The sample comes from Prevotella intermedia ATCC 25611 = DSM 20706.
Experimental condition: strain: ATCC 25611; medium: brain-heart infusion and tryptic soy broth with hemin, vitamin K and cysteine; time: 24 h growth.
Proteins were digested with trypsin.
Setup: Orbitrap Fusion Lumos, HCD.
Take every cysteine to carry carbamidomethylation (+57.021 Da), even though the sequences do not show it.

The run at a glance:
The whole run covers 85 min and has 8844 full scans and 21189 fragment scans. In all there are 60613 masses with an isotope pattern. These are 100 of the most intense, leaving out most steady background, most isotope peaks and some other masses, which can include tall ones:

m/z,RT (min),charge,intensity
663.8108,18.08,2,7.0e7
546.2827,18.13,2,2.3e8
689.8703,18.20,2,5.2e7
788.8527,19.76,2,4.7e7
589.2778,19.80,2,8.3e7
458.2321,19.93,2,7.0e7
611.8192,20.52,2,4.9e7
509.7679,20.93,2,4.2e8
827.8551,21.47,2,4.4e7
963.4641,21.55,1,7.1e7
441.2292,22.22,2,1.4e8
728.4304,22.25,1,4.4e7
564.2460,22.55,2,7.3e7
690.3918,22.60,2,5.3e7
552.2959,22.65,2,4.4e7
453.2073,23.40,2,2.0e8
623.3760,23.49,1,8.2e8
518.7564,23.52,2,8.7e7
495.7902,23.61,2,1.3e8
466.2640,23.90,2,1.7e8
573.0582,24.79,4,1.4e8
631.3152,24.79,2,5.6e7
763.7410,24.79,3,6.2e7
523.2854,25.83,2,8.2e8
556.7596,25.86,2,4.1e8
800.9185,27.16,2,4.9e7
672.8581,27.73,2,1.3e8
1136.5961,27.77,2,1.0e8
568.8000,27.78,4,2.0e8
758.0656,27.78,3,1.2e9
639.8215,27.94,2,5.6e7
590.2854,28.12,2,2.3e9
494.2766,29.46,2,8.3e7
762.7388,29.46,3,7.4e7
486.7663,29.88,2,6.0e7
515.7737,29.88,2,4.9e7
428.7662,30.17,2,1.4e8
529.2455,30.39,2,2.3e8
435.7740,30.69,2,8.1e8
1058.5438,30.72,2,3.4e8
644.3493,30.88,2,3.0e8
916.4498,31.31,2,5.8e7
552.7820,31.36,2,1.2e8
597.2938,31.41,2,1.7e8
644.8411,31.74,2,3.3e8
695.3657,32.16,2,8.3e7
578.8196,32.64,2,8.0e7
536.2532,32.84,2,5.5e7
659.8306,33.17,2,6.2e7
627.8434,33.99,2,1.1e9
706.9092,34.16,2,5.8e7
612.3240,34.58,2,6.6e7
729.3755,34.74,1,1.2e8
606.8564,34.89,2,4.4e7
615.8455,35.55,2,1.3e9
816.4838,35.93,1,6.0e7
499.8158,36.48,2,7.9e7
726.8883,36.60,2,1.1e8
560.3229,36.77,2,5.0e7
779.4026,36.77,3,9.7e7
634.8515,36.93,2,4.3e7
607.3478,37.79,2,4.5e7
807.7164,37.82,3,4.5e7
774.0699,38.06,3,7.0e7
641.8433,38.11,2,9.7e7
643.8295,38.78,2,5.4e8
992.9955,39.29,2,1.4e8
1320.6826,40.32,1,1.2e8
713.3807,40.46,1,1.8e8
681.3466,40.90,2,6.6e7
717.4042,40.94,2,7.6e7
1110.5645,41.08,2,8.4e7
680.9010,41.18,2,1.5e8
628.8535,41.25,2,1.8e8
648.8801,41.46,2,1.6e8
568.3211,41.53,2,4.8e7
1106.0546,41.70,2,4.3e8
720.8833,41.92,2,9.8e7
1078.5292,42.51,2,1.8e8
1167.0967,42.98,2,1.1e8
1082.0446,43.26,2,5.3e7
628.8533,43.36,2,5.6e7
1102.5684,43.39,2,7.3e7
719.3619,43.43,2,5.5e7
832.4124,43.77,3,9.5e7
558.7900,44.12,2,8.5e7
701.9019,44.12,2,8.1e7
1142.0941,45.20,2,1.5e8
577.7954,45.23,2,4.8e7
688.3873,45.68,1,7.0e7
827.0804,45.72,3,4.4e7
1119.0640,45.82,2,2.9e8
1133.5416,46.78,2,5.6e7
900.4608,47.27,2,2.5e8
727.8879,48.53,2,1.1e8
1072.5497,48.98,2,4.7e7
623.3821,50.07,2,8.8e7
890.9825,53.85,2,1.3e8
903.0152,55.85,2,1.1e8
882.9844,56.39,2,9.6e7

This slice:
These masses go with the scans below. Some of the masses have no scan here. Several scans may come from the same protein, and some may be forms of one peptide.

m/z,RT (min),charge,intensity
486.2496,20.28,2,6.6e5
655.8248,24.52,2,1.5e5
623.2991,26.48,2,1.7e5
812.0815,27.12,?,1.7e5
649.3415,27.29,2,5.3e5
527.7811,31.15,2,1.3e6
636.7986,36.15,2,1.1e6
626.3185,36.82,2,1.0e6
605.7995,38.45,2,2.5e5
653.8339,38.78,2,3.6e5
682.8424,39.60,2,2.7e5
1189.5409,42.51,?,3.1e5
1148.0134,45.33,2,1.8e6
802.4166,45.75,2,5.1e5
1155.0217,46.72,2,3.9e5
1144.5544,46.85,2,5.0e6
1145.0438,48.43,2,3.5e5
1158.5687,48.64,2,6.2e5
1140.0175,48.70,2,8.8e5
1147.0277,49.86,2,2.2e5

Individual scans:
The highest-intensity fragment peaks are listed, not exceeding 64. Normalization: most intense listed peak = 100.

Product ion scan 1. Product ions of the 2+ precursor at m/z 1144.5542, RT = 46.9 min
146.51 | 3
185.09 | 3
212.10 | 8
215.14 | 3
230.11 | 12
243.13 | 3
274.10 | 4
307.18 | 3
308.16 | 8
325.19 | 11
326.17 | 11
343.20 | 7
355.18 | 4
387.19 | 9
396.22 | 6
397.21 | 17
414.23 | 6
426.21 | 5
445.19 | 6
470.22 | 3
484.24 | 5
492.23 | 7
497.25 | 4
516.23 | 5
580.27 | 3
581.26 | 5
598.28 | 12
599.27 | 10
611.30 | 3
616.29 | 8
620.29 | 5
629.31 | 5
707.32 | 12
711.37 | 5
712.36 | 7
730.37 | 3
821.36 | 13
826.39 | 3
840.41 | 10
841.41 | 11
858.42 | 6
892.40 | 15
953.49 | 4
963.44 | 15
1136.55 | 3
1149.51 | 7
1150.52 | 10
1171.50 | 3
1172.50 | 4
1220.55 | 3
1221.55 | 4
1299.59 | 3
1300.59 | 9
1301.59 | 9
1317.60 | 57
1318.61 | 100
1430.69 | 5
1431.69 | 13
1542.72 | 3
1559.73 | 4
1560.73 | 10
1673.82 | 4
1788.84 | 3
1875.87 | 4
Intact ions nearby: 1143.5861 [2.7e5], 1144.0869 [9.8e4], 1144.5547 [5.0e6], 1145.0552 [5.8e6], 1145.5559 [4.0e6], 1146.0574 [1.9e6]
Candidates, best first:
  QTLASDIEIPAWAANSQSEEK (confidence 99%)
Source protein: a variant or close relative of BspA family leucine-rich repeat surface protein (CLI71_12025, A0A2A6EBV8)
Explained peaks:
- 212.10: b2-H2O
- 215.14: int. TL
- 230.11: b2
- 243.13: int. IE
- 274.10: int. ASD
- 325.19: b3-H2O
- 326.17: b3-NH3
- 343.20: b3
- 355.18: int. PAW
- 387.19: y3-H2O
- 396.22: b4-H2O
- 397.21: b4-NH3
- 414.23: b4
- 426.21: int. PAWA
- 445.19: int. SDIE
- 484.24: b5-NH3
- 492.23: y4
- 497.25: int. PAWAA
- 598.28: b6-H2O
- 616.29: b6
- 620.29: y5
- 707.32: y6
- 711.37: b7-H2O
- 712.36: b7-NH3
- 821.36: y7
- 840.41: b8-H2O
- 841.41: b8-H2O isotope
- 858.42: b8
- 892.40: y8
- 953.49: b9-H2O
- 963.44: y9
- 1149.51: y10
- 1150.52: y10 isotope
- 1220.55: y11
- 1221.55: y11 isotope
- 1299.59: y12-H2O
- 1300.59: y12-NH3
- 1301.59: y12-NH3 isotope
- 1317.60: y12
- 1430.69: y13
- 1559.73: y14

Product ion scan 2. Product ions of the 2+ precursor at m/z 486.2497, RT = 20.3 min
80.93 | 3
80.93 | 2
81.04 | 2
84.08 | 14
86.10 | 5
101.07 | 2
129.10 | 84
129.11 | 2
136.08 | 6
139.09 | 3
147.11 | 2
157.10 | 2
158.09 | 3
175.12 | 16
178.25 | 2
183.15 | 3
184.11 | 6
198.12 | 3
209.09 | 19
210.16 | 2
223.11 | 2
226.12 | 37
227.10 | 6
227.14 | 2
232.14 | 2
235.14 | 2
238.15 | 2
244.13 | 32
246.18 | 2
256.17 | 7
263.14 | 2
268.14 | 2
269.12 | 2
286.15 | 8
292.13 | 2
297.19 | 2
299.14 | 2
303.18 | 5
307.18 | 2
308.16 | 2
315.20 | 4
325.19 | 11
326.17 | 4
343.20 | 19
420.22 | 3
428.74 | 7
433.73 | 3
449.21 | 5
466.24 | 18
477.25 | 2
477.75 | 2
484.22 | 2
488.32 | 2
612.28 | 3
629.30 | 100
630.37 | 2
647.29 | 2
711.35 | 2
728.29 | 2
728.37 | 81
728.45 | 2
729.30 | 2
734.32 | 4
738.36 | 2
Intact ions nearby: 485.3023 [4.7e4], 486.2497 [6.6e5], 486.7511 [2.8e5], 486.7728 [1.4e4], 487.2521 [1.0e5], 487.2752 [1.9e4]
Candidates, best first:
  KDVYAGYR (confidence 90%)
  DKVYAGYR (confidence 5%)
The peaks leave doubt about the order of one residue pair.
Source protein: Por secretion system protein (CTI16_10095, A0AAJ3RGK4)
Explained peaks for the leading candidate:
- 84.08: K-NH3 immonium
- 136.08: Y immonium
- 158.09: y1-NH3
- 175.12: y1
- 226.12: b2-H2O
- 227.10: b2-NH3
- 235.14: int. VY-CO
- 244.13: b2
- 263.14: int. VY
- 292.13: int. YAG
- 315.20: a3
- 325.19: b3-H2O
- 326.17: b3-NH3
- 343.20: b3
- 449.21: y4-NH3
- 466.24: y4
- 477.25: p-H2O++
- 612.28: y5-NH3
- 629.30: y5
- 711.35: y6-NH3
- 728.37: y6

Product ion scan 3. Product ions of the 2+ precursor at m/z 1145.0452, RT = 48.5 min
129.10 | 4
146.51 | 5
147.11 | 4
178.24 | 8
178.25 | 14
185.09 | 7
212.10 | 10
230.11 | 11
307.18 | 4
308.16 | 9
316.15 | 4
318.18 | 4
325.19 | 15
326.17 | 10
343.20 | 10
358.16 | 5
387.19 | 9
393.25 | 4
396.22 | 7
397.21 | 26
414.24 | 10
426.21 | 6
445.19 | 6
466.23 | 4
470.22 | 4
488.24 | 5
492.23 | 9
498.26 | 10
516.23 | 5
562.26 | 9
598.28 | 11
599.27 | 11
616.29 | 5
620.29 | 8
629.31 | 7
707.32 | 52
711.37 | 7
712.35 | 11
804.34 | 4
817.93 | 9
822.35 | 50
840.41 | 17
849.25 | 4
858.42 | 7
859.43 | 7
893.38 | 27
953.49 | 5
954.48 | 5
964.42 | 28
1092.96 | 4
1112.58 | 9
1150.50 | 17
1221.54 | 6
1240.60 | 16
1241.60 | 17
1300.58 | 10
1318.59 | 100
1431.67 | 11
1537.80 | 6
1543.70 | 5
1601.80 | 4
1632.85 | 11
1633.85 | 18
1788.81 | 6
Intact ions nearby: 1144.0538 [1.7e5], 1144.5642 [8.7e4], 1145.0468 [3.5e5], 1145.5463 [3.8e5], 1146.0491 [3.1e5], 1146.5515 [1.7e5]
Against scan 1, this peptide measures about 0.98 Da heavier. The peaks in common include scan 1's b2, b3, b4, b6, b8, y4, y5 and y6. Shifted by that mass: scan 1's y7 to 822.35, y8 to 893.38, y9 to 964.42, y10 to 1150.50, y11 to 1221.54.
Candidates, best first:
  QTLASDIEIPAWAAN(deam)SQSEEK (confidence 99%)
Source protein: a variant or close relative of BspA family leucine-rich repeat surface protein (CLI71_12025, A0A2A6EBV8)
Explained peaks:
- 129.10: y1-H2O
- 147.11: y1
- 212.10: b2-H2O
- 230.11: b2
- 316.15: int. SDI
- 325.19: b3-H2O
- 326.17: b3-NH3
- 343.20: b3
- 358.16: int. DIE
- 387.19: y3-H2O
- 396.22: b4-H2O
- 397.21: b4-NH3
- 414.24: b4
- 426.21: int. PAWA
- 445.19: int. SDIE
- 492.23: y4
- 598.28: b6-H2O
- 599.27: b6-NH3
- 616.29: b6
- 620.29: y5
- 707.32: y6
- 711.37: b7-H2O
- 712.35: b7-NH3
- 804.34: y7-H2O
- 822.35: y7
- 840.41: b8-H2O
- 858.42: b8
- 859.43: b8 isotope
- 893.38: y8
- 953.49: b9-H2O
- 954.48: b9-NH3
- 964.42: y9
- 1150.50: y10
- 1221.54: y11
- 1300.58: y12-H2O
- 1318.59: y12
- 1431.67: y13
- 1543.70: y14-NH3

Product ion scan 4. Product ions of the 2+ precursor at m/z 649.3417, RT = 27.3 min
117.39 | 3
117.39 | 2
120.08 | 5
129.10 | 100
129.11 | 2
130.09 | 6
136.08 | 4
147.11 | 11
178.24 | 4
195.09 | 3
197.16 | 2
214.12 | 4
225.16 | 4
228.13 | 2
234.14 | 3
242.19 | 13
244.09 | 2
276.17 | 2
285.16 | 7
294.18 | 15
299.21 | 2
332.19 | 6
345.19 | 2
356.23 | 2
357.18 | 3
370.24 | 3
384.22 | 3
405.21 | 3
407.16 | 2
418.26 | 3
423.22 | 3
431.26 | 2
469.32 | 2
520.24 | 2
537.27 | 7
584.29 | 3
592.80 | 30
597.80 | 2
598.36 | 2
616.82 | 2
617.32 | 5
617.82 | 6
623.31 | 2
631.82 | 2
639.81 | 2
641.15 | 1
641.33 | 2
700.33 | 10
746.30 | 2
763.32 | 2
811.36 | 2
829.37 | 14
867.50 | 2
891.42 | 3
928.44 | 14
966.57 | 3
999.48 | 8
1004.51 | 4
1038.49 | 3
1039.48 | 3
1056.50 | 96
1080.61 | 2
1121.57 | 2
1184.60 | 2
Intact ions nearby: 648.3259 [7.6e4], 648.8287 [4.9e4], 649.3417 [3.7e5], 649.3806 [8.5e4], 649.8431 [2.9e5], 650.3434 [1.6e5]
Candidates, best first:
  LKGAVEYNEFK (confidence 99%)
Source protein: BspA family leucine-rich repeat surface protein (CLI71_12025, A0A2A6EBV8)
Explained peaks:
- 120.08: F immonium
- 129.10: y1-H2O
- 130.09: y1-NH3
- 136.08: Y immonium
- 147.11: y1
- 225.16: b2-NH3
- 228.13: int. GAV
- 242.19: b2
- 244.09: int. NE
- 276.17: y2-H2O
- 294.18: y2
- 299.21: b3
- 356.23: int. KGAV
- 357.18: int. GAVE
- 370.24: b4
- 405.21: y3-H2O
- 407.16: int. EYN
- 423.22: y3
- 469.32: b5
- 520.24: y4-NH3
- 537.27: y4
- 584.29: y10-NH3++
- 592.80: y10++
- 598.36: b6
- 700.33: y5
- 811.36: y6-H2O
- 829.37: y6
- 928.44: y7
- 999.48: y8
- 1004.51: b9
- 1038.49: y9-H2O
- 1056.50: y9
- 1184.60: y10
Likely co-fragmented peptide: TSRPAQLLVGGAK [z=2] - y4 332.19, b3 345.19, y5 431.26, b8 867.50, b9 966.57, b11 1080.61

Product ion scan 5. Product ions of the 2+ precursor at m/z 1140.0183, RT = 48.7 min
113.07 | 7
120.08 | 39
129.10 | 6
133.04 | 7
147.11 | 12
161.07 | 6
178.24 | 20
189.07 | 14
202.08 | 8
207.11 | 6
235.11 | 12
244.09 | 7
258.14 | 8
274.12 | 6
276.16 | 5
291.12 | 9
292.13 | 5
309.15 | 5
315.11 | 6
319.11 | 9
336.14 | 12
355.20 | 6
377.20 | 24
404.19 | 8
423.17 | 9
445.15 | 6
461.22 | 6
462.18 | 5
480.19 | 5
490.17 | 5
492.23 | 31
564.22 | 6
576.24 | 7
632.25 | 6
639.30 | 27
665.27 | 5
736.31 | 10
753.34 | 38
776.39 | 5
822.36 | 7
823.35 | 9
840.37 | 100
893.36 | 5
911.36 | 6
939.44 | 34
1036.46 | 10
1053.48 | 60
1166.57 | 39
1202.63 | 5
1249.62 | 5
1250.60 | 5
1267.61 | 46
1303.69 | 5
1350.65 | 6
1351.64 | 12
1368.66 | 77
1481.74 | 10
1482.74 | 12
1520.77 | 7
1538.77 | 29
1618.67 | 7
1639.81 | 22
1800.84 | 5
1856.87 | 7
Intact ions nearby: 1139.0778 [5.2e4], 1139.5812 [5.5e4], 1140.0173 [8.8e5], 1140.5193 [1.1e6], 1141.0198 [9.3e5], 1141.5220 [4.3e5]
Candidates, best first:
  GMFSGCTGLTTLNVSNFDTEK (confidence 99%)
Source protein: BspA family leucine-rich repeat surface protein (CLI71_12025, A0A2A6EBV8)
Explained peaks:
- 120.08: F immonium
- 129.10: y1-H2O
- 133.04: C(cam) immonium
- 147.11: y1
- 161.07: a2
- 189.07: b2
- 202.08: int. SN
- 207.11: int. FS-CO
- 235.11: int. FS
- 258.14: y2-H2O
- 274.12: int. FSG-H2O
- 276.16: y2
- 292.13: int. FSG
- 319.11: int. GCT
- 336.14: b3
- 377.20: y3
- 423.17: b4
- 462.18: b5-H2O
- 480.19: b5
- 492.23: y4
- 639.30: y5
- 736.31: y6-NH3
- 753.34: y6
- 822.36: y7-H2O
- 823.35: y7-NH3
- 840.37: y7
- 893.36: b9-H2O
- 939.44: y8
- 1036.46: y9-NH3
- 1053.48: y9
- 1166.57: y10
- 1250.60: y11-NH3
- 1267.61: y11
- 1350.65: y12-H2O
- 1351.64: y12-NH3
- 1368.66: y12
- 1481.74: y13
- 1482.74: y13 isotope
- 1520.77: y14-H2O
- 1538.77: y14
- 1639.81: y15
- 1856.87: y17

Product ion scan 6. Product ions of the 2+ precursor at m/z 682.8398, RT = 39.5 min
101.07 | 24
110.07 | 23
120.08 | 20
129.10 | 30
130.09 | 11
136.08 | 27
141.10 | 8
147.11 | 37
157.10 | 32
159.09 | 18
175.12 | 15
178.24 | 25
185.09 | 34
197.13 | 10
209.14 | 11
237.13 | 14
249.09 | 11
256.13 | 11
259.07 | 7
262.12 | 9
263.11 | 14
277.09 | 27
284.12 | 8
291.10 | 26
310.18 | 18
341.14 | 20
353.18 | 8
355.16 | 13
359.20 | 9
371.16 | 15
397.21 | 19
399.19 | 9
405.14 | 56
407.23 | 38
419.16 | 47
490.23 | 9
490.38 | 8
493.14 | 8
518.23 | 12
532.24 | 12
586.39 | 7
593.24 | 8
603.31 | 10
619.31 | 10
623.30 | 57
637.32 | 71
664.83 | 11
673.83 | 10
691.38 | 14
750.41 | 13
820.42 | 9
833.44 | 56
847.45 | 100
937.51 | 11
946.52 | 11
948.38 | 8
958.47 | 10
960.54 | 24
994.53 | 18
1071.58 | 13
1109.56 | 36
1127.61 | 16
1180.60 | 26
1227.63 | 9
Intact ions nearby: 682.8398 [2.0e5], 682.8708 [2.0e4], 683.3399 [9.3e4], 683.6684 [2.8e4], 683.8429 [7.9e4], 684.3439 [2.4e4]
Candidates, best first:
  M(ox)EQLPLPE(me)SYK (confidence 85%)
Source protein: Por secretion system protein (CTI16_10095, A0AAJ3RGK4)
Explained peaks:
- 101.07: Q immonium
- 129.10: y1-H2O
- 130.09: y1-NH3
- 136.08: Y immonium
- 147.11: y1
- 249.09: a2
- 259.07: b2-H2O
- 277.09: b2
- 310.18: y2
- 341.14: b3-CH4SO
- 397.21: y3
- 405.14: b3
- 490.23: a4
- 518.23: b4
- 619.31: y5-H2O
- 637.32: y5
- 750.41: y6
- 847.45: y7
- 960.54: y8
- 1071.58: y9-NH3

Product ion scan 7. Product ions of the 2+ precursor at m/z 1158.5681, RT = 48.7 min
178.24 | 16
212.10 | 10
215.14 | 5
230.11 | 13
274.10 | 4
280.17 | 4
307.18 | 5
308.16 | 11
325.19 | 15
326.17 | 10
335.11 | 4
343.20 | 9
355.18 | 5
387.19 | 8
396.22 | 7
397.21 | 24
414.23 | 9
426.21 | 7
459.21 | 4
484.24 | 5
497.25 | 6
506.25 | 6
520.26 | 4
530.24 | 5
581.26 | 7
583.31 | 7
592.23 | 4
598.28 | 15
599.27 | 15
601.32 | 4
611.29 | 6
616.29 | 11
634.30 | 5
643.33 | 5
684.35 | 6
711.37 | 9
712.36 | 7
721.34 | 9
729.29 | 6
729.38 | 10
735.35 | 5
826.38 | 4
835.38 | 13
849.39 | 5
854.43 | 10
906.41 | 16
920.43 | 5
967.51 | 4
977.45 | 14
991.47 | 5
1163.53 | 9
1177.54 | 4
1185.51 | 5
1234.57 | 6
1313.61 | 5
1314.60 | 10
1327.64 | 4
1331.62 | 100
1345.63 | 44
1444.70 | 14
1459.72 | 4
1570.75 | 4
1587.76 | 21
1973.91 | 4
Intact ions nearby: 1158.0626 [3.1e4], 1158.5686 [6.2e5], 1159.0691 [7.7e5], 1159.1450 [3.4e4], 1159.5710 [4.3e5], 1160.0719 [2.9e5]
Candidates, best first:
  QTLASDIE(me)IPAWAANSQSE(me)EK (confidence 45%)
  QTLASDIE(me)IPAWAANSQSEE(me)K (confidence 45%)
Localization is not certain.
Source protein: a variant or close relative of BspA family leucine-rich repeat surface protein (CLI71_12025, A0A2A6EBV8)
Explained peaks for the leading candidate:
- 212.10: b2-H2O
- 215.14: int. TL
- 230.11: b2
- 274.10: int. ASD
- 325.19: b3-H2O
- 326.17: b3-NH3
- 343.20: b3
- 355.18: int. PAW
- 387.19: int. LASD
- 396.22: b4-H2O
- 397.21: b4-NH3
- 414.23: b4
- 426.21: int. PAWA
- 459.21: int. SDIE(me)
- 484.24: b5-NH3
- 497.25: int. PAWAA
- 506.25: y4
- 598.28: b6-H2O
- 599.27: b6-NH3
- 611.29: int. PAWAAN
- 616.29: b6
- 634.30: y5
- 711.37: b7-H2O
- 712.36: b7-NH3
- 721.34: y6
- 729.38: b7
- 835.38: y7
- 854.43: b8-H2O
- 906.41: y8
- 967.51: b9-H2O
- 977.45: y9
- 1163.53: y10
- 1234.57: y11
- 1313.61: y12-H2O
- 1314.60: y12-NH3
- 1331.62: y12
- 1444.70: y13
- 1570.75: y14-NH3
- 1587.76: y14

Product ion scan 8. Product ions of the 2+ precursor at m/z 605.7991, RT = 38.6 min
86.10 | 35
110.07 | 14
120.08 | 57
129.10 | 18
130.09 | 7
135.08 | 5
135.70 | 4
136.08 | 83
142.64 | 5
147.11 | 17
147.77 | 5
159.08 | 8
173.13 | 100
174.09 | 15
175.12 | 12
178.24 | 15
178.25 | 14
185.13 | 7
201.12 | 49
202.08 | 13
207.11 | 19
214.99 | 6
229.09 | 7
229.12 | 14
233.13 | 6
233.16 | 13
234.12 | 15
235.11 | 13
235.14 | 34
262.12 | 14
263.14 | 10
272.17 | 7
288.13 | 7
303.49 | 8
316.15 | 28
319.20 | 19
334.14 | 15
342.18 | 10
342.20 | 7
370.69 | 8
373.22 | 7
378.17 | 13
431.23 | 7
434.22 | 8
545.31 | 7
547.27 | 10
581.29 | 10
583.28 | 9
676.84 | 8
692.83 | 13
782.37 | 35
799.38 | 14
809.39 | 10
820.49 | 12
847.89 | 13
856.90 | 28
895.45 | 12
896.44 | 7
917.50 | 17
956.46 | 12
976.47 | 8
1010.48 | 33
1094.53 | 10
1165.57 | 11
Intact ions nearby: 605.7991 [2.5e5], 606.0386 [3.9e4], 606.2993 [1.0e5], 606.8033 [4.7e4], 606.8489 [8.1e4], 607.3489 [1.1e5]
Candidates, best first:
  SLDLSNFN(deam)TAK (confidence 50%)
  SIDLSNFN(deam)TAK (confidence 50%)
I/L variants: identical fragment masses.
Source protein: BspA family leucine-rich repeat surface protein (CLI71_12025, A0A2A6EBV8)
Explained peaks for the leading candidate:
- 86.10: L/I immonium
- 120.08: F immonium
- 129.10: y1-H2O
- 130.09: y1-NH3
- 147.11: y1
- 173.13: a2
- 201.12: b2
- 316.15: b3
- 319.20: y3
- 342.20: int. LDL
- 434.22: y4
- 581.29: y5
- 782.37: y7
- 895.45: y8
- 1010.48: y9

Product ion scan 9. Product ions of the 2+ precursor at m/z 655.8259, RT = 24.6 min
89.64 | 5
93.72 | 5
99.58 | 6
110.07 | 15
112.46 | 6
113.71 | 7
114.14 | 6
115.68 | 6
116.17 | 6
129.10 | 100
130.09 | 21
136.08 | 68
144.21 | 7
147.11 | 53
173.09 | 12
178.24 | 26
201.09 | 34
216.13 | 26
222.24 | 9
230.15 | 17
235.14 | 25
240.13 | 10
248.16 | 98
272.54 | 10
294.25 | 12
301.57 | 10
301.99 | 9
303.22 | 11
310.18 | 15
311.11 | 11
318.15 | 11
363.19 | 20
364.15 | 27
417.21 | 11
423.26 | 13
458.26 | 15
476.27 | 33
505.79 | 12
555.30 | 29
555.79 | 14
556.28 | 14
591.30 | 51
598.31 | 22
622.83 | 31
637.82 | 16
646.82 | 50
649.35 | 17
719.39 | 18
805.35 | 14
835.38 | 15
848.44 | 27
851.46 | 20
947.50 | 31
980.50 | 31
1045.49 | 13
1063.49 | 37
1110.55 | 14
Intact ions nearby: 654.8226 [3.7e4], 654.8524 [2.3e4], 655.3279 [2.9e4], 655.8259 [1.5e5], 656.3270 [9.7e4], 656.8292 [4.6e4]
Candidates, best first:
  EAYVEKN(deam)LDTK (confidence 99%)
Source protein: BspA family leucine-rich repeat surface protein (CLI71_12025, A0A2A6EBV8)
Explained peaks:
- 129.10: y1-H2O
- 130.09: y1-NH3
- 136.08: Y immonium
- 147.11: y1
- 173.09: a2
- 201.09: b2
- 230.15: y2-H2O
- 248.16: y2
- 363.19: y3
- 364.15: b3
- 458.26: y4-H2O
- 476.27: y4
- 555.79: y9++
- 591.30: y5
- 646.82: p-H2O++
- 719.39: y6
- 835.38: b7
- 848.44: y7
- 947.50: y8
- 1045.49: b9-H2O
- 1063.49: b9

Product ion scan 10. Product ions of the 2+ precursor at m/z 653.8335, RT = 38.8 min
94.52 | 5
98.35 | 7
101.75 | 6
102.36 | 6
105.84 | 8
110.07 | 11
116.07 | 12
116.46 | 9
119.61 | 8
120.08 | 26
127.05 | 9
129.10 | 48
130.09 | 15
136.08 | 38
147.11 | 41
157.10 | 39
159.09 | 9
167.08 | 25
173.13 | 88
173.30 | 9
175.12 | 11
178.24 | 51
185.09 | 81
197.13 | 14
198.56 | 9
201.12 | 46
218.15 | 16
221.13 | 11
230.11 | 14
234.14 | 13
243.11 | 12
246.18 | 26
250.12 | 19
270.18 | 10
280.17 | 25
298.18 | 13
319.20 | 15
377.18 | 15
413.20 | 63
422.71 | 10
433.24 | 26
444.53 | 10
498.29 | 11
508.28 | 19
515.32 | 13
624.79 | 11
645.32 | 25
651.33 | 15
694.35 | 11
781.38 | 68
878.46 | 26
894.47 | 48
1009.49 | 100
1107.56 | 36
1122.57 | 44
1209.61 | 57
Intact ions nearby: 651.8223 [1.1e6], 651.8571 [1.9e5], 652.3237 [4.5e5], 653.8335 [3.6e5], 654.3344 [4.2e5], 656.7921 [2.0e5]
Candidates, best first:
  PSIDLSNFNTAK (confidence 99%)
Source protein: BspA family leucine-rich repeat surface protein (CLI71_12025, A0A2A6EBV8)
Explained peaks:
- 120.08: F immonium
- 129.10: y1-H2O
- 130.09: y1-NH3
- 147.11: y1
- 157.10: a2
- 167.08: b2-H2O
- 185.09: b2
- 201.12: y2-NH3
- 218.15: y2
- 270.18: a3
- 280.17: b3-H2O
- 298.18: b3
- 319.20: y3
- 413.20: b4
- 433.24: y4
- 508.28: b5-H2O
- 645.32: p-NH3++
- 694.35: y6
- 781.38: y7
- 894.47: y8
- 1009.49: y9
- 1122.57: y10
- 1209.61: y11

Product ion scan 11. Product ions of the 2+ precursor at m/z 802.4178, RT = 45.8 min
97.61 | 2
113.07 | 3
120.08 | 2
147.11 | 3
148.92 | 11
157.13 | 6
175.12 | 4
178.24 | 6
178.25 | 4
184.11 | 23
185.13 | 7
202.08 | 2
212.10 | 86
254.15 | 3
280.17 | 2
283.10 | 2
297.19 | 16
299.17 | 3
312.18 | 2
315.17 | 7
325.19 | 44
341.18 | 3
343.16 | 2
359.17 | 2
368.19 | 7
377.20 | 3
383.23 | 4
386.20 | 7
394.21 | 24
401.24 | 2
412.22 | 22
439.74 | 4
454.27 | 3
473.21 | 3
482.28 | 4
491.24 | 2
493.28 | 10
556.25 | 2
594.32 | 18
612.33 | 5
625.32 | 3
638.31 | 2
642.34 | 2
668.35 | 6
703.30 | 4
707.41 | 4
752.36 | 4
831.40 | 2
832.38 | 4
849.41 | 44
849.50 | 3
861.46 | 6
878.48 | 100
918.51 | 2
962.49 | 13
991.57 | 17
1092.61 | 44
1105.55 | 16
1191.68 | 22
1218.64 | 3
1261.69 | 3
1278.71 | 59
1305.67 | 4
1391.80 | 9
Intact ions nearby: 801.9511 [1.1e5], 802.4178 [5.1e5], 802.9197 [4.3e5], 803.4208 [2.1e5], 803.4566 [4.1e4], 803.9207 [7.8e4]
Candidates, best first:
  ALNSLE(me)LPNFNTEK (confidence 90%)
Source protein: BspA family leucine-rich repeat surface protein (CLI71_12025, A0A2A6EBV8)
Explained peaks:
- 120.08: F immonium
- 147.11: y1
- 157.13: a2
- 185.13: b2
- 299.17: b3
- 368.19: b4-H2O
- 377.20: y3
- 386.20: b4
- 491.24: y4
- 625.32: b6-NH3
- 638.31: y5
- 642.34: b6
- 752.36: y6
- 831.40: y7-H2O
- 832.38: y7-NH3
- 849.41: y7
- 962.49: y8
- 1105.55: y9
- 1218.64: y10
- 1305.67: y11

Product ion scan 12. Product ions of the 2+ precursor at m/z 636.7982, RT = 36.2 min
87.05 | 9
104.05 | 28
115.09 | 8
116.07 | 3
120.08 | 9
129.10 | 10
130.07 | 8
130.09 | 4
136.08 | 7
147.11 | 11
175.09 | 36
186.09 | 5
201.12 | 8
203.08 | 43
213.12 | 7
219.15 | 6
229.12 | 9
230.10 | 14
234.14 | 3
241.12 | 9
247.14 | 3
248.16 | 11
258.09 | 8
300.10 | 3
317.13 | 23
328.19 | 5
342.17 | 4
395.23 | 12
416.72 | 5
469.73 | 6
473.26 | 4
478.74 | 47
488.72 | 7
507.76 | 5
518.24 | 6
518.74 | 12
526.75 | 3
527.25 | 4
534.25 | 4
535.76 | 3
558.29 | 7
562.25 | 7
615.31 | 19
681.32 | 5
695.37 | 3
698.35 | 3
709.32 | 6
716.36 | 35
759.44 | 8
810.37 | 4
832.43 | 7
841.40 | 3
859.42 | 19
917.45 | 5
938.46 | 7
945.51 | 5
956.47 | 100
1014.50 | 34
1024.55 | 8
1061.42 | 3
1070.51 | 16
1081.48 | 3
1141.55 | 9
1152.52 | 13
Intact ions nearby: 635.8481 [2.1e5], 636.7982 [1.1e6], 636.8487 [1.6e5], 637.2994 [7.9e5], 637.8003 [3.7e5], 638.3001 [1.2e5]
Candidates, best first:
  MANPE(me)TGYFTK (confidence 90%)
Source protein: BspA family leucine-rich repeat surface protein (CLI71_12025, A0A2A6EBV8)
Explained peaks:
- 87.05: N immonium
- 104.05: M immonium
- 120.08: F immonium
- 129.10: y1-H2O
- 130.09: y1-NH3
- 136.08: Y immonium
- 147.11: y1
- 175.09: a2
- 186.09: int. AN
- 203.08: b2
- 213.12: int. PE(me)-CO
- 241.12: int. PE(me)
- 248.16: y2
- 300.10: b3-NH3
- 317.13: b3
- 342.17: int. PE(me)T
- 395.23: y3
- 469.73: y8-H2O++
- 478.74: y8++
- 526.75: y9-H2O++
- 527.25: y9-H2O++ isotope
- 535.76: y9++
- 558.29: y4
- 562.25: int. PE(me)TGY
- 615.31: y5
- 698.35: y6-H2O
- 709.32: int. PE(me)TGYF
- 716.36: y6
- 841.40: y7-H2O
- 859.42: y7
- 938.46: y8-H2O
- 956.47: y8
- 1070.51: y9
- 1141.55: y10

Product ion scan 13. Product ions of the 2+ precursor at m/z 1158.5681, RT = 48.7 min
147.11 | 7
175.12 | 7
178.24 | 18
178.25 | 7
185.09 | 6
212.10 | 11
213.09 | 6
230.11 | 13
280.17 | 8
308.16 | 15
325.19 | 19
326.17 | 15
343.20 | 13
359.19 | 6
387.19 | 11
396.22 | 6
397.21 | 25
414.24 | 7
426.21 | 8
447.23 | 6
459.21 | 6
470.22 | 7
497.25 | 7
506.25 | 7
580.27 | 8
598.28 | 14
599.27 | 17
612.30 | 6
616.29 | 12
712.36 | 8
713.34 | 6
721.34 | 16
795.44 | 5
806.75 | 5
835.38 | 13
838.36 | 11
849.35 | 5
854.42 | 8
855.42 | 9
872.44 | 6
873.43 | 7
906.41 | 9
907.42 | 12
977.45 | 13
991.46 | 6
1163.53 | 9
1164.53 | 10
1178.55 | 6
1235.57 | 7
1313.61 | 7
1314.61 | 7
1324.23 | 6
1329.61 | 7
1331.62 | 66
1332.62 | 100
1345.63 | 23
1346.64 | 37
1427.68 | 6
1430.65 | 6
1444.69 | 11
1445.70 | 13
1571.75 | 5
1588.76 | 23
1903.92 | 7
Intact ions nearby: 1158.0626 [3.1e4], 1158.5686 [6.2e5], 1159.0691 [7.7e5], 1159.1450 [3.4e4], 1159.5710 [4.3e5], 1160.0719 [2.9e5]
Candidates, best first:
  QTLASDIE(me)IPAWAANSQSE(me)EK (confidence 45%)
  QTLASDIE(me)IPAWAANSQSEE(me)K (confidence 45%)
Localization is not certain.
Source protein: a variant or close relative of BspA family leucine-rich repeat surface protein (CLI71_12025, A0A2A6EBV8)
Explained peaks for the leading candidate:
- 147.11: y1
- 212.10: b2-H2O
- 213.09: b2-NH3
- 230.11: b2
- 325.19: b3-H2O
- 326.17: b3-NH3
- 343.20: b3
- 387.19: int. LASD
- 396.22: b4-H2O
- 397.21: b4-NH3
- 414.24: b4
- 426.21: int. PAWA
- 459.21: int. SDIE(me)
- 497.25: int. PAWAA
- 506.25: y4
- 598.28: b6-H2O
- 599.27: b6-NH3
- 616.29: b6
- 721.34: y6
- 835.38: y7
- 854.42: b8-H2O
- 872.44: b8
- 906.41: y8
- 977.45: y9
- 1163.53: y10
- 1164.53: y10 isotope
- 1313.61: y12-H2O
- 1314.61: y12-NH3
- 1331.62: y12
- 1332.62: y12 isotope
- 1427.68: y13-NH3
- 1444.69: y13
- 1445.70: y13 isotope

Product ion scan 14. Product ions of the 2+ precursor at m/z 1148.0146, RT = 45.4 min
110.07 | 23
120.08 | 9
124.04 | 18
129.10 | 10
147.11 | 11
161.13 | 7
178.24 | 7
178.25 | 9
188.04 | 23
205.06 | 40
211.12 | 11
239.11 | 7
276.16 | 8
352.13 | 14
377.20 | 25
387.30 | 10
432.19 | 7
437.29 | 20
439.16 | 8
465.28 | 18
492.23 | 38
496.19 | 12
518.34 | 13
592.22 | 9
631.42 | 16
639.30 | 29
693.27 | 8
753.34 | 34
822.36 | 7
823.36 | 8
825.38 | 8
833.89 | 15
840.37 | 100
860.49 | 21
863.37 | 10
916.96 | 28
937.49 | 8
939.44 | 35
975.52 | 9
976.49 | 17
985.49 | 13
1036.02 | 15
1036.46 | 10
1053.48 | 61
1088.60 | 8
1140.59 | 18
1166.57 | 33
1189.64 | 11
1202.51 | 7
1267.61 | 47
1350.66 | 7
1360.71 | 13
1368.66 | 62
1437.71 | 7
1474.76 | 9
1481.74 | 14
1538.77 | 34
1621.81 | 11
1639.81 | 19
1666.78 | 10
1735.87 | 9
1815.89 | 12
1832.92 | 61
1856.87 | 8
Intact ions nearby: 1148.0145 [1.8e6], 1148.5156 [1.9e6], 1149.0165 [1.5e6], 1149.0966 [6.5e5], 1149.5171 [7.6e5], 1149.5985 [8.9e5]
Against scan 5, this peptide measures about 15.99 Da heavier. The peaks in common include that scan's y9, y10, y11, y12, y13, y14, y15 and y17. Moved by the same mass: scan 5's b2 to 205.06, b3 to 352.13, b4 to 439.16, b5 to 496.19.
Candidates, best first:
  GM(ox)FSGCTGLTTLNVSNFDTEK (confidence 99%)
Source protein: BspA family leucine-rich repeat surface protein (CLI71_12025, A0A2A6EBV8)
Explained peaks:
- 120.08: F immonium
- 129.10: y1-H2O
- 147.11: y1
- 205.06: b2
- 276.16: y2
- 352.13: b3
- 377.20: y3
- 432.19: b5-CH4SO
- 439.16: b4
- 492.23: y4
- 496.19: b5
- 592.22: b6-CH4SO
- 639.30: y5
- 693.27: b7-CH4SO
- 753.34: y6
- 822.36: y7-H2O
- 840.37: y7
- 863.37: b9-CH4SO
- 939.44: y8
- 1036.46: y9-NH3
- 1053.48: y9
- 1166.57: y10
- 1267.61: y11
- 1350.66: y12-H2O
- 1368.66: y12
- 1481.74: y13
- 1538.77: y14
- 1621.81: y15-H2O
- 1639.81: y15
- 1856.87: y17

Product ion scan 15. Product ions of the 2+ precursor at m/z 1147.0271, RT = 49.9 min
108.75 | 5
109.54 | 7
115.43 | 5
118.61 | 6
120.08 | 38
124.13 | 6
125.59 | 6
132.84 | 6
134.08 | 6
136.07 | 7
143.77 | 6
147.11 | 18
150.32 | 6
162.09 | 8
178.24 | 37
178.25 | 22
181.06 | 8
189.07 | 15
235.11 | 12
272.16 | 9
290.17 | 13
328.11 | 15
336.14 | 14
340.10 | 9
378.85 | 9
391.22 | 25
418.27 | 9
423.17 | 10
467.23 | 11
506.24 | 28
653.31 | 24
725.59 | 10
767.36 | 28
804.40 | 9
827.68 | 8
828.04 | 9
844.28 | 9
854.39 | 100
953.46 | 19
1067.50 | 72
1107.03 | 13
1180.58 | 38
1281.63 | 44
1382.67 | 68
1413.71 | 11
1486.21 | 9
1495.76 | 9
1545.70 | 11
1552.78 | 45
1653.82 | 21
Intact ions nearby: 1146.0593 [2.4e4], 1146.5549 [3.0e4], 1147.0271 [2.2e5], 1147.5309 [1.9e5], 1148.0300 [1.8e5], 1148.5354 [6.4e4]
Relative to scan 5, the neutral mass is about 14.02 Da heavier. The peaks in common include scan 5's b2, b3, b4 and y1. Shifted by that mass: that scan's y2 to 290.17, y3 to 391.22, y4 to 506.24, y5 to 653.31, y6 to 767.36.
Candidates, best first:
  GMFSGCTGLTTLNVSNFDTE(me)K (confidence 90%)
Source protein: BspA family leucine-rich repeat surface protein (CLI71_12025, A0A2A6EBV8)
Explained peaks:
- 120.08: F immonium
- 147.11: y1
- 189.07: b2
- 235.11: int. FS
- 272.16: y2-H2O
- 290.17: y2
- 336.14: b3
- 391.22: y3
- 423.17: b4
- 506.24: y4
- 653.31: y5
- 767.36: y6
- 854.39: y7
- 953.46: y8
- 1067.50: y9
- 1180.58: y10
- 1281.63: y11
- 1382.67: y12
- 1495.76: y13
- 1552.78: y14
- 1653.82: y15

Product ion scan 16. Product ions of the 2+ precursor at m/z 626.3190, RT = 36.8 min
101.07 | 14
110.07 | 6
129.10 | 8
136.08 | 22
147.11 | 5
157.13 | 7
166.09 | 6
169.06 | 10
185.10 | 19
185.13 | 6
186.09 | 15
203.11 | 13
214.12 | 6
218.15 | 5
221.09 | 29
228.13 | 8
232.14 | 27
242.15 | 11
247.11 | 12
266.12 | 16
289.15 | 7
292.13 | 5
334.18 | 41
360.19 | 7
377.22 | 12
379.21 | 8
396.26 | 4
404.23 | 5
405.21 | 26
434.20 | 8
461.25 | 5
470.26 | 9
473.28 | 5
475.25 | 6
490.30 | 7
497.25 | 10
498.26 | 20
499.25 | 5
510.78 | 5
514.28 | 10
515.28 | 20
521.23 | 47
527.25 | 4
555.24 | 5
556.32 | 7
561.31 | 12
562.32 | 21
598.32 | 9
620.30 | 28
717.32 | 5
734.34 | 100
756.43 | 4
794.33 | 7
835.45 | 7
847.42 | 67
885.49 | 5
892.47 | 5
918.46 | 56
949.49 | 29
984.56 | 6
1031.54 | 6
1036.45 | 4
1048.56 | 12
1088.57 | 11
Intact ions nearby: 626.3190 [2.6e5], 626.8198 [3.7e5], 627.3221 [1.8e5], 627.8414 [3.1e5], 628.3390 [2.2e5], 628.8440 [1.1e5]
Candidates, best first:
  YGLAINVSSDGR (confidence 99%)
Source protein: Por secretion system protein (CTI16_10095, A0AAJ3RGK4)
Explained peaks:
- 136.08: Y immonium
- 157.13: int. LA-CO
- 185.13: int. LA
- 214.12: int. NV
- 221.09: b2
- 228.13: int. IN
- 232.14: y2
- 242.15: int. GLA
- 334.18: b3
- 377.22: a4
- 405.21: b4
- 434.20: y4
- 521.23: y5
- 620.30: y6
- 717.32: y7-NH3
- 734.34: y7
- 847.42: y8
- 918.46: y9
- 1031.54: y10
- 1088.57: y11

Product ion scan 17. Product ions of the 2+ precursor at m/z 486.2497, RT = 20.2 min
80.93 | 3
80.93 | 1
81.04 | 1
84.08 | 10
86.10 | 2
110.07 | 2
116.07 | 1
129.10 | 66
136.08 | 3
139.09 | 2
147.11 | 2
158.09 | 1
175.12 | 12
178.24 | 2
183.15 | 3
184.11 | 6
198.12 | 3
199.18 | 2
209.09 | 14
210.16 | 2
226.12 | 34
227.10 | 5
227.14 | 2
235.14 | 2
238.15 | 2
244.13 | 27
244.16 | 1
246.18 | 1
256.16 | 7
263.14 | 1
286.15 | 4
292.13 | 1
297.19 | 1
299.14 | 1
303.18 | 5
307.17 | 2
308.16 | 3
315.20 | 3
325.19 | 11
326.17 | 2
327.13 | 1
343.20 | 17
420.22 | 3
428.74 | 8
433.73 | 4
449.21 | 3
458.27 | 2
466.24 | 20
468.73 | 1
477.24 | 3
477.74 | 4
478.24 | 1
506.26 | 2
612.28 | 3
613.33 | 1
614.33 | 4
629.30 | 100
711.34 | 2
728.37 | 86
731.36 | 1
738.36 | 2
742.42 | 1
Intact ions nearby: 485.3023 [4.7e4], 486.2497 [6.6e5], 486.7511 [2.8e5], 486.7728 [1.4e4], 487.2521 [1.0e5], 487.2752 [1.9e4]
Same precursor as scan 2 and at about the same time. The peaks in common include that scan's b2, b3, y1, y4, y5 and y6.
Candidates, best first:
  KDVYAGYR (confidence 90%)
  DKVYAGYR (confidence 5%)
The peaks leave doubt about the order of one residue pair.
Source protein: Por secretion system protein (CTI16_10095, A0AAJ3RGK4)
Explained peaks for the leading candidate:
- 84.08: K-NH3 immonium
- 136.08: Y immonium
- 158.09: y1-NH3
- 175.12: y1
- 226.12: b2-H2O
- 227.10: b2-NH3
- 235.14: int. VY-CO
- 244.13: b2
- 263.14: int. VY
- 292.13: int. YAG
- 315.20: a3
- 325.19: b3-H2O
- 326.17: b3-NH3
- 343.20: b3
- 449.21: y4-NH3
- 466.24: y4
- 477.24: p-H2O++
- 477.74: p-H2O++ isotope
- 506.26: b4
- 612.28: y5-NH3
- 629.30: y5
- 711.34: y6-NH3
- 728.37: y6

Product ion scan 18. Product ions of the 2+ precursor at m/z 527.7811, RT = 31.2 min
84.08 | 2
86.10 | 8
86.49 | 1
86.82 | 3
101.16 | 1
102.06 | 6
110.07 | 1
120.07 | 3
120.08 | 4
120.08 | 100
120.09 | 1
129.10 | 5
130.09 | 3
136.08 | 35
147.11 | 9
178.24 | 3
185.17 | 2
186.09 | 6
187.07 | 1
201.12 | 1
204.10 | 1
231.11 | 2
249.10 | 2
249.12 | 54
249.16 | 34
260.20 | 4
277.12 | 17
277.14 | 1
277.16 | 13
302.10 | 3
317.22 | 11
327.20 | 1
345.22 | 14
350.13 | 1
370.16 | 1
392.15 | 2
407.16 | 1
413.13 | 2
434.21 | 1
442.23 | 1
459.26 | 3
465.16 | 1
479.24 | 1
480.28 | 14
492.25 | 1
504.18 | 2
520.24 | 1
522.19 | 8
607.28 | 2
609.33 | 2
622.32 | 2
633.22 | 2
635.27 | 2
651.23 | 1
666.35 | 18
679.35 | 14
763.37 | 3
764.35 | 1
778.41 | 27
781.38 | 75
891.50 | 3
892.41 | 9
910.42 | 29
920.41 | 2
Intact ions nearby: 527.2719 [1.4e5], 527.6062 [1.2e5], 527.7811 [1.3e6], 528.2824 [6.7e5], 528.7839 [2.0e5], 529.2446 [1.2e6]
Candidates, best first:
  YLVGYNPTK (confidence 99%)
Source protein: Por secretion system protein (CTI16_10095, A0AAJ3RGK4)
Explained peaks:
- 84.08: K-NH3 immonium
- 86.10: L/I immonium
- 129.10: y1-H2O
- 130.09: y1-NH3
- 136.08: Y immonium
- 147.11: y1
- 249.16: a2
- 277.16: b2
- 327.20: y3-H2O
- 345.22: y3
- 434.21: int. VGYN
- 442.23: y4-NH3
- 459.26: y4
- 622.32: y5
- 679.35: y6
- 778.41: y7
- 891.50: y8

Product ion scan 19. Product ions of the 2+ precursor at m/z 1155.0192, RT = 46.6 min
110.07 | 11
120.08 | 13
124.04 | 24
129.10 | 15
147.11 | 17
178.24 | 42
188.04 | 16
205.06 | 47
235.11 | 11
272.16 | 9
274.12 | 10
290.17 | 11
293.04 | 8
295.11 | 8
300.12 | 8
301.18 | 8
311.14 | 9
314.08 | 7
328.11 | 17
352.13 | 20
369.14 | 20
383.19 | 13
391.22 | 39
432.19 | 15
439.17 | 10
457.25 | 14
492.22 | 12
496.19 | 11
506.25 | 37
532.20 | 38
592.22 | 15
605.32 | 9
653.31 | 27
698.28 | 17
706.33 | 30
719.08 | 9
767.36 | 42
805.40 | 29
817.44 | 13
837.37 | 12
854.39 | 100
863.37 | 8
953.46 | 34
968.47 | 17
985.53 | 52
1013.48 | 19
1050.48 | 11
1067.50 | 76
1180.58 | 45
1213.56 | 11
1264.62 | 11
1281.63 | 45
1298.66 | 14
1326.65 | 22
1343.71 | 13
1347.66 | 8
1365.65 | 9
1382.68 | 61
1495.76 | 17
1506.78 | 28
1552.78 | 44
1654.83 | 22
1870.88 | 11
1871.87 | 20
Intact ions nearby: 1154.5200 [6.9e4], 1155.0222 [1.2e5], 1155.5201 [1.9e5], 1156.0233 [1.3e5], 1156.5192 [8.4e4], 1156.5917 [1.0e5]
Compared with scan 14, this peptide measures about 14.01 Da heavier. Shared peaks include scan 14's b2, b3, b4, b5 and y1. Shifted by that mass: scan 14's y2 to 290.17, y3 to 391.22, y4 to 506.25, y5 to 653.31, y6 to 767.36.
Candidates, best first:
  GM(ox)FSGCTGLTTLNVSNFDTE(me)K (confidence 90%)
Source protein: BspA family leucine-rich repeat surface protein (CLI71_12025, A0A2A6EBV8)
Explained peaks:
- 120.08: F immonium
- 129.10: y1-H2O
- 147.11: y1
- 205.06: b2
- 235.11: int. FS
- 272.16: y2-H2O
- 290.17: y2
- 295.11: int. M(ox)F
- 352.13: b3
- 391.22: y3
- 432.19: b5-CH4SO
- 439.17: b4
- 496.19: b5
- 506.25: y4
- 592.22: b6-CH4SO
- 653.31: y5
- 767.36: y6
- 837.37: y7-NH3
- 854.39: y7
- 863.37: b9-CH4SO
- 953.46: y8
- 1050.48: y9-NH3
- 1067.50: y9
- 1180.58: y10
- 1281.63: y11
- 1365.65: y12-NH3
- 1382.68: y12
- 1495.76: y13
- 1552.78: y14
- 1870.88: y17
- 1871.87: y17 isotope

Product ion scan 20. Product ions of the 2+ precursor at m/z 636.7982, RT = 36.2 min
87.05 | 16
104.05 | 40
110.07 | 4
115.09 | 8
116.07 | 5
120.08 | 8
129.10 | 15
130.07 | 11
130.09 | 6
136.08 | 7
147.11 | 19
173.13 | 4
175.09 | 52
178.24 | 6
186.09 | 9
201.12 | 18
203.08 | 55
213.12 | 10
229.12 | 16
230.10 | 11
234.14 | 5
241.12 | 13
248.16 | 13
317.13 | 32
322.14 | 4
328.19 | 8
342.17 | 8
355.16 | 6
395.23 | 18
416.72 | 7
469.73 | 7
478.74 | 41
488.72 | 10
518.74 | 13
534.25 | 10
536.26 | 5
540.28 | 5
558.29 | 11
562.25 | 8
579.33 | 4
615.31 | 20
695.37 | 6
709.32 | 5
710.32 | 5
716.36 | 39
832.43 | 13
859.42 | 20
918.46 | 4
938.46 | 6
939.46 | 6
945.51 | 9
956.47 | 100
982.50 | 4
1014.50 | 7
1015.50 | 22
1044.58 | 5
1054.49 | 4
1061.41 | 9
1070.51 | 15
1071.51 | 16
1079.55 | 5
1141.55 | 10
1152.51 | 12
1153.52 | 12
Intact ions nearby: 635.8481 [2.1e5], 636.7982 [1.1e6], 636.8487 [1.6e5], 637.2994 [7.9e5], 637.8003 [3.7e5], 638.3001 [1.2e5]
The same precursor as scan 12 and at about the same time. Shared peaks include scan 12's y4, y5, y6, y7, y8, y8++, y9 and y10.
Candidates, best first:
  MANPE(me)TGYFTK (confidence 90%)
Source protein: BspA family leucine-rich repeat surface protein (CLI71_12025, A0A2A6EBV8)
Explained peaks:
- 87.05: N immonium
- 104.05: M immonium
- 120.08: F immonium
- 129.10: y1-H2O
- 130.09: y1-NH3
- 136.08: Y immonium
- 147.11: y1
- 175.09: a2
- 186.09: int. AN
- 203.08: b2
- 213.12: int. PE(me)-CO
- 241.12: int. PE(me)
- 248.16: y2
- 317.13: b3
- 322.14: int. TGY
- 342.17: int. PE(me)T
- 355.16: int. NPE(me)
- 395.23: y3
- 469.73: y8-H2O++
- 478.74: y8++
- 540.28: y4-H2O
- 558.29: y4
- 562.25: int. PE(me)TGY
- 615.31: y5
- 709.32: int. PE(me)TGYF
- 716.36: y6
- 859.42: y7
- 938.46: y8-H2O
- 939.46: y8-H2O isotope
- 956.47: y8
- 1070.51: y9
- 1071.51: y9 isotope
- 1141.55: y10

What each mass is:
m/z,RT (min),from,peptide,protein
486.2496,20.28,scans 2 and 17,KDVYAGYR,Por secretion system protein (A0AAJ3RGK4)
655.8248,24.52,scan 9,EAYVEKN(deam)LDTK,BspA family leucine-rich repeat surface protein (A0A2A6EBV8)
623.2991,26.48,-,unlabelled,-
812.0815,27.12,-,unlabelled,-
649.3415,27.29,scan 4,LKGAVEYNEFK,BspA family leucine-rich repeat surface protein (A0A2A6EBV8)
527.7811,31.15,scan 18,YLVGYNPTK,Por secretion system protein (A0AAJ3RGK4)
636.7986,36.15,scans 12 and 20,MANPE(me)TGYFTK,BspA family leucine-rich repeat surface protein (A0A2A6EBV8)
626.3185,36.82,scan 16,YGLAINVSSDGR,Por secretion system protein (A0AAJ3RGK4)
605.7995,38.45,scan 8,SLDLSNFN(deam)TAK (I or L uncertain),BspA family leucine-rich repeat surface protein (A0A2A6EBV8)
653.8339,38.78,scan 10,PSIDLSNFNTAK,BspA family leucine-rich repeat surface protein (A0A2A6EBV8)
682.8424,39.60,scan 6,M(ox)EQLPLPE(me)SYK,Por secretion system protein (A0AAJ3RGK4)
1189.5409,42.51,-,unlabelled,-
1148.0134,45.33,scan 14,GM(ox)FSGCTGLTTLNVSNFDTEK,BspA family leucine-rich repeat surface protein (A0A2A6EBV8)
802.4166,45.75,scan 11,ALNSLE(me)LPNFNTEK,BspA family leucine-rich repeat surface protein (A0A2A6EBV8)
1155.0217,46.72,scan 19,GM(ox)FSGCTGLTTLNVSNFDTE(me)K,BspA family leucine-rich repeat surface protein (A0A2A6EBV8)
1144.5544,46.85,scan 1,QTLASDIEIPAWAANSQSEEK,a variant or close relative of BspA family leucine-rich repeat surface protein (A0A2A6EBV8)
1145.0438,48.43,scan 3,QTLASDIEIPAWAAN(deam)SQSEEK,a variant or close relative of BspA family leucine-rich repeat surface protein (A0A2A6EBV8)
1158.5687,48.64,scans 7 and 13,QTLASDIE(me)IPAWAANSQSE(me)EK (site uncertain),a variant or close relative of BspA family leucine-rich repeat surface protein (A0A2A6EBV8)
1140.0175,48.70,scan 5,GMFSGCTGLTTLNVSNFDTEK,BspA family leucine-rich repeat surface protein (A0A2A6EBV8)
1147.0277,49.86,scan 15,GMFSGCTGLTTLNVSNFDTE(me)K,BspA family leucine-rich repeat surface protein (A0A2A6EBV8)

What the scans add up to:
- Scans 1, 3, 4, 5, 7, 8, 9, 10, 11, 12, 13, 14, 15, 19 and 20: 8 peptides of BspA family leucine-rich repeat surface protein (CLI71_12025, A0A2A6EBV8) or of its close relatives.
- Scans 2, 6, 16, 17 and 18: 4 peptides of Por secretion system protein (CTI16_10095, A0AAJ3RGK4). These scans cover residues 40-48, 183-205 and 456-463 of its 1006 residues.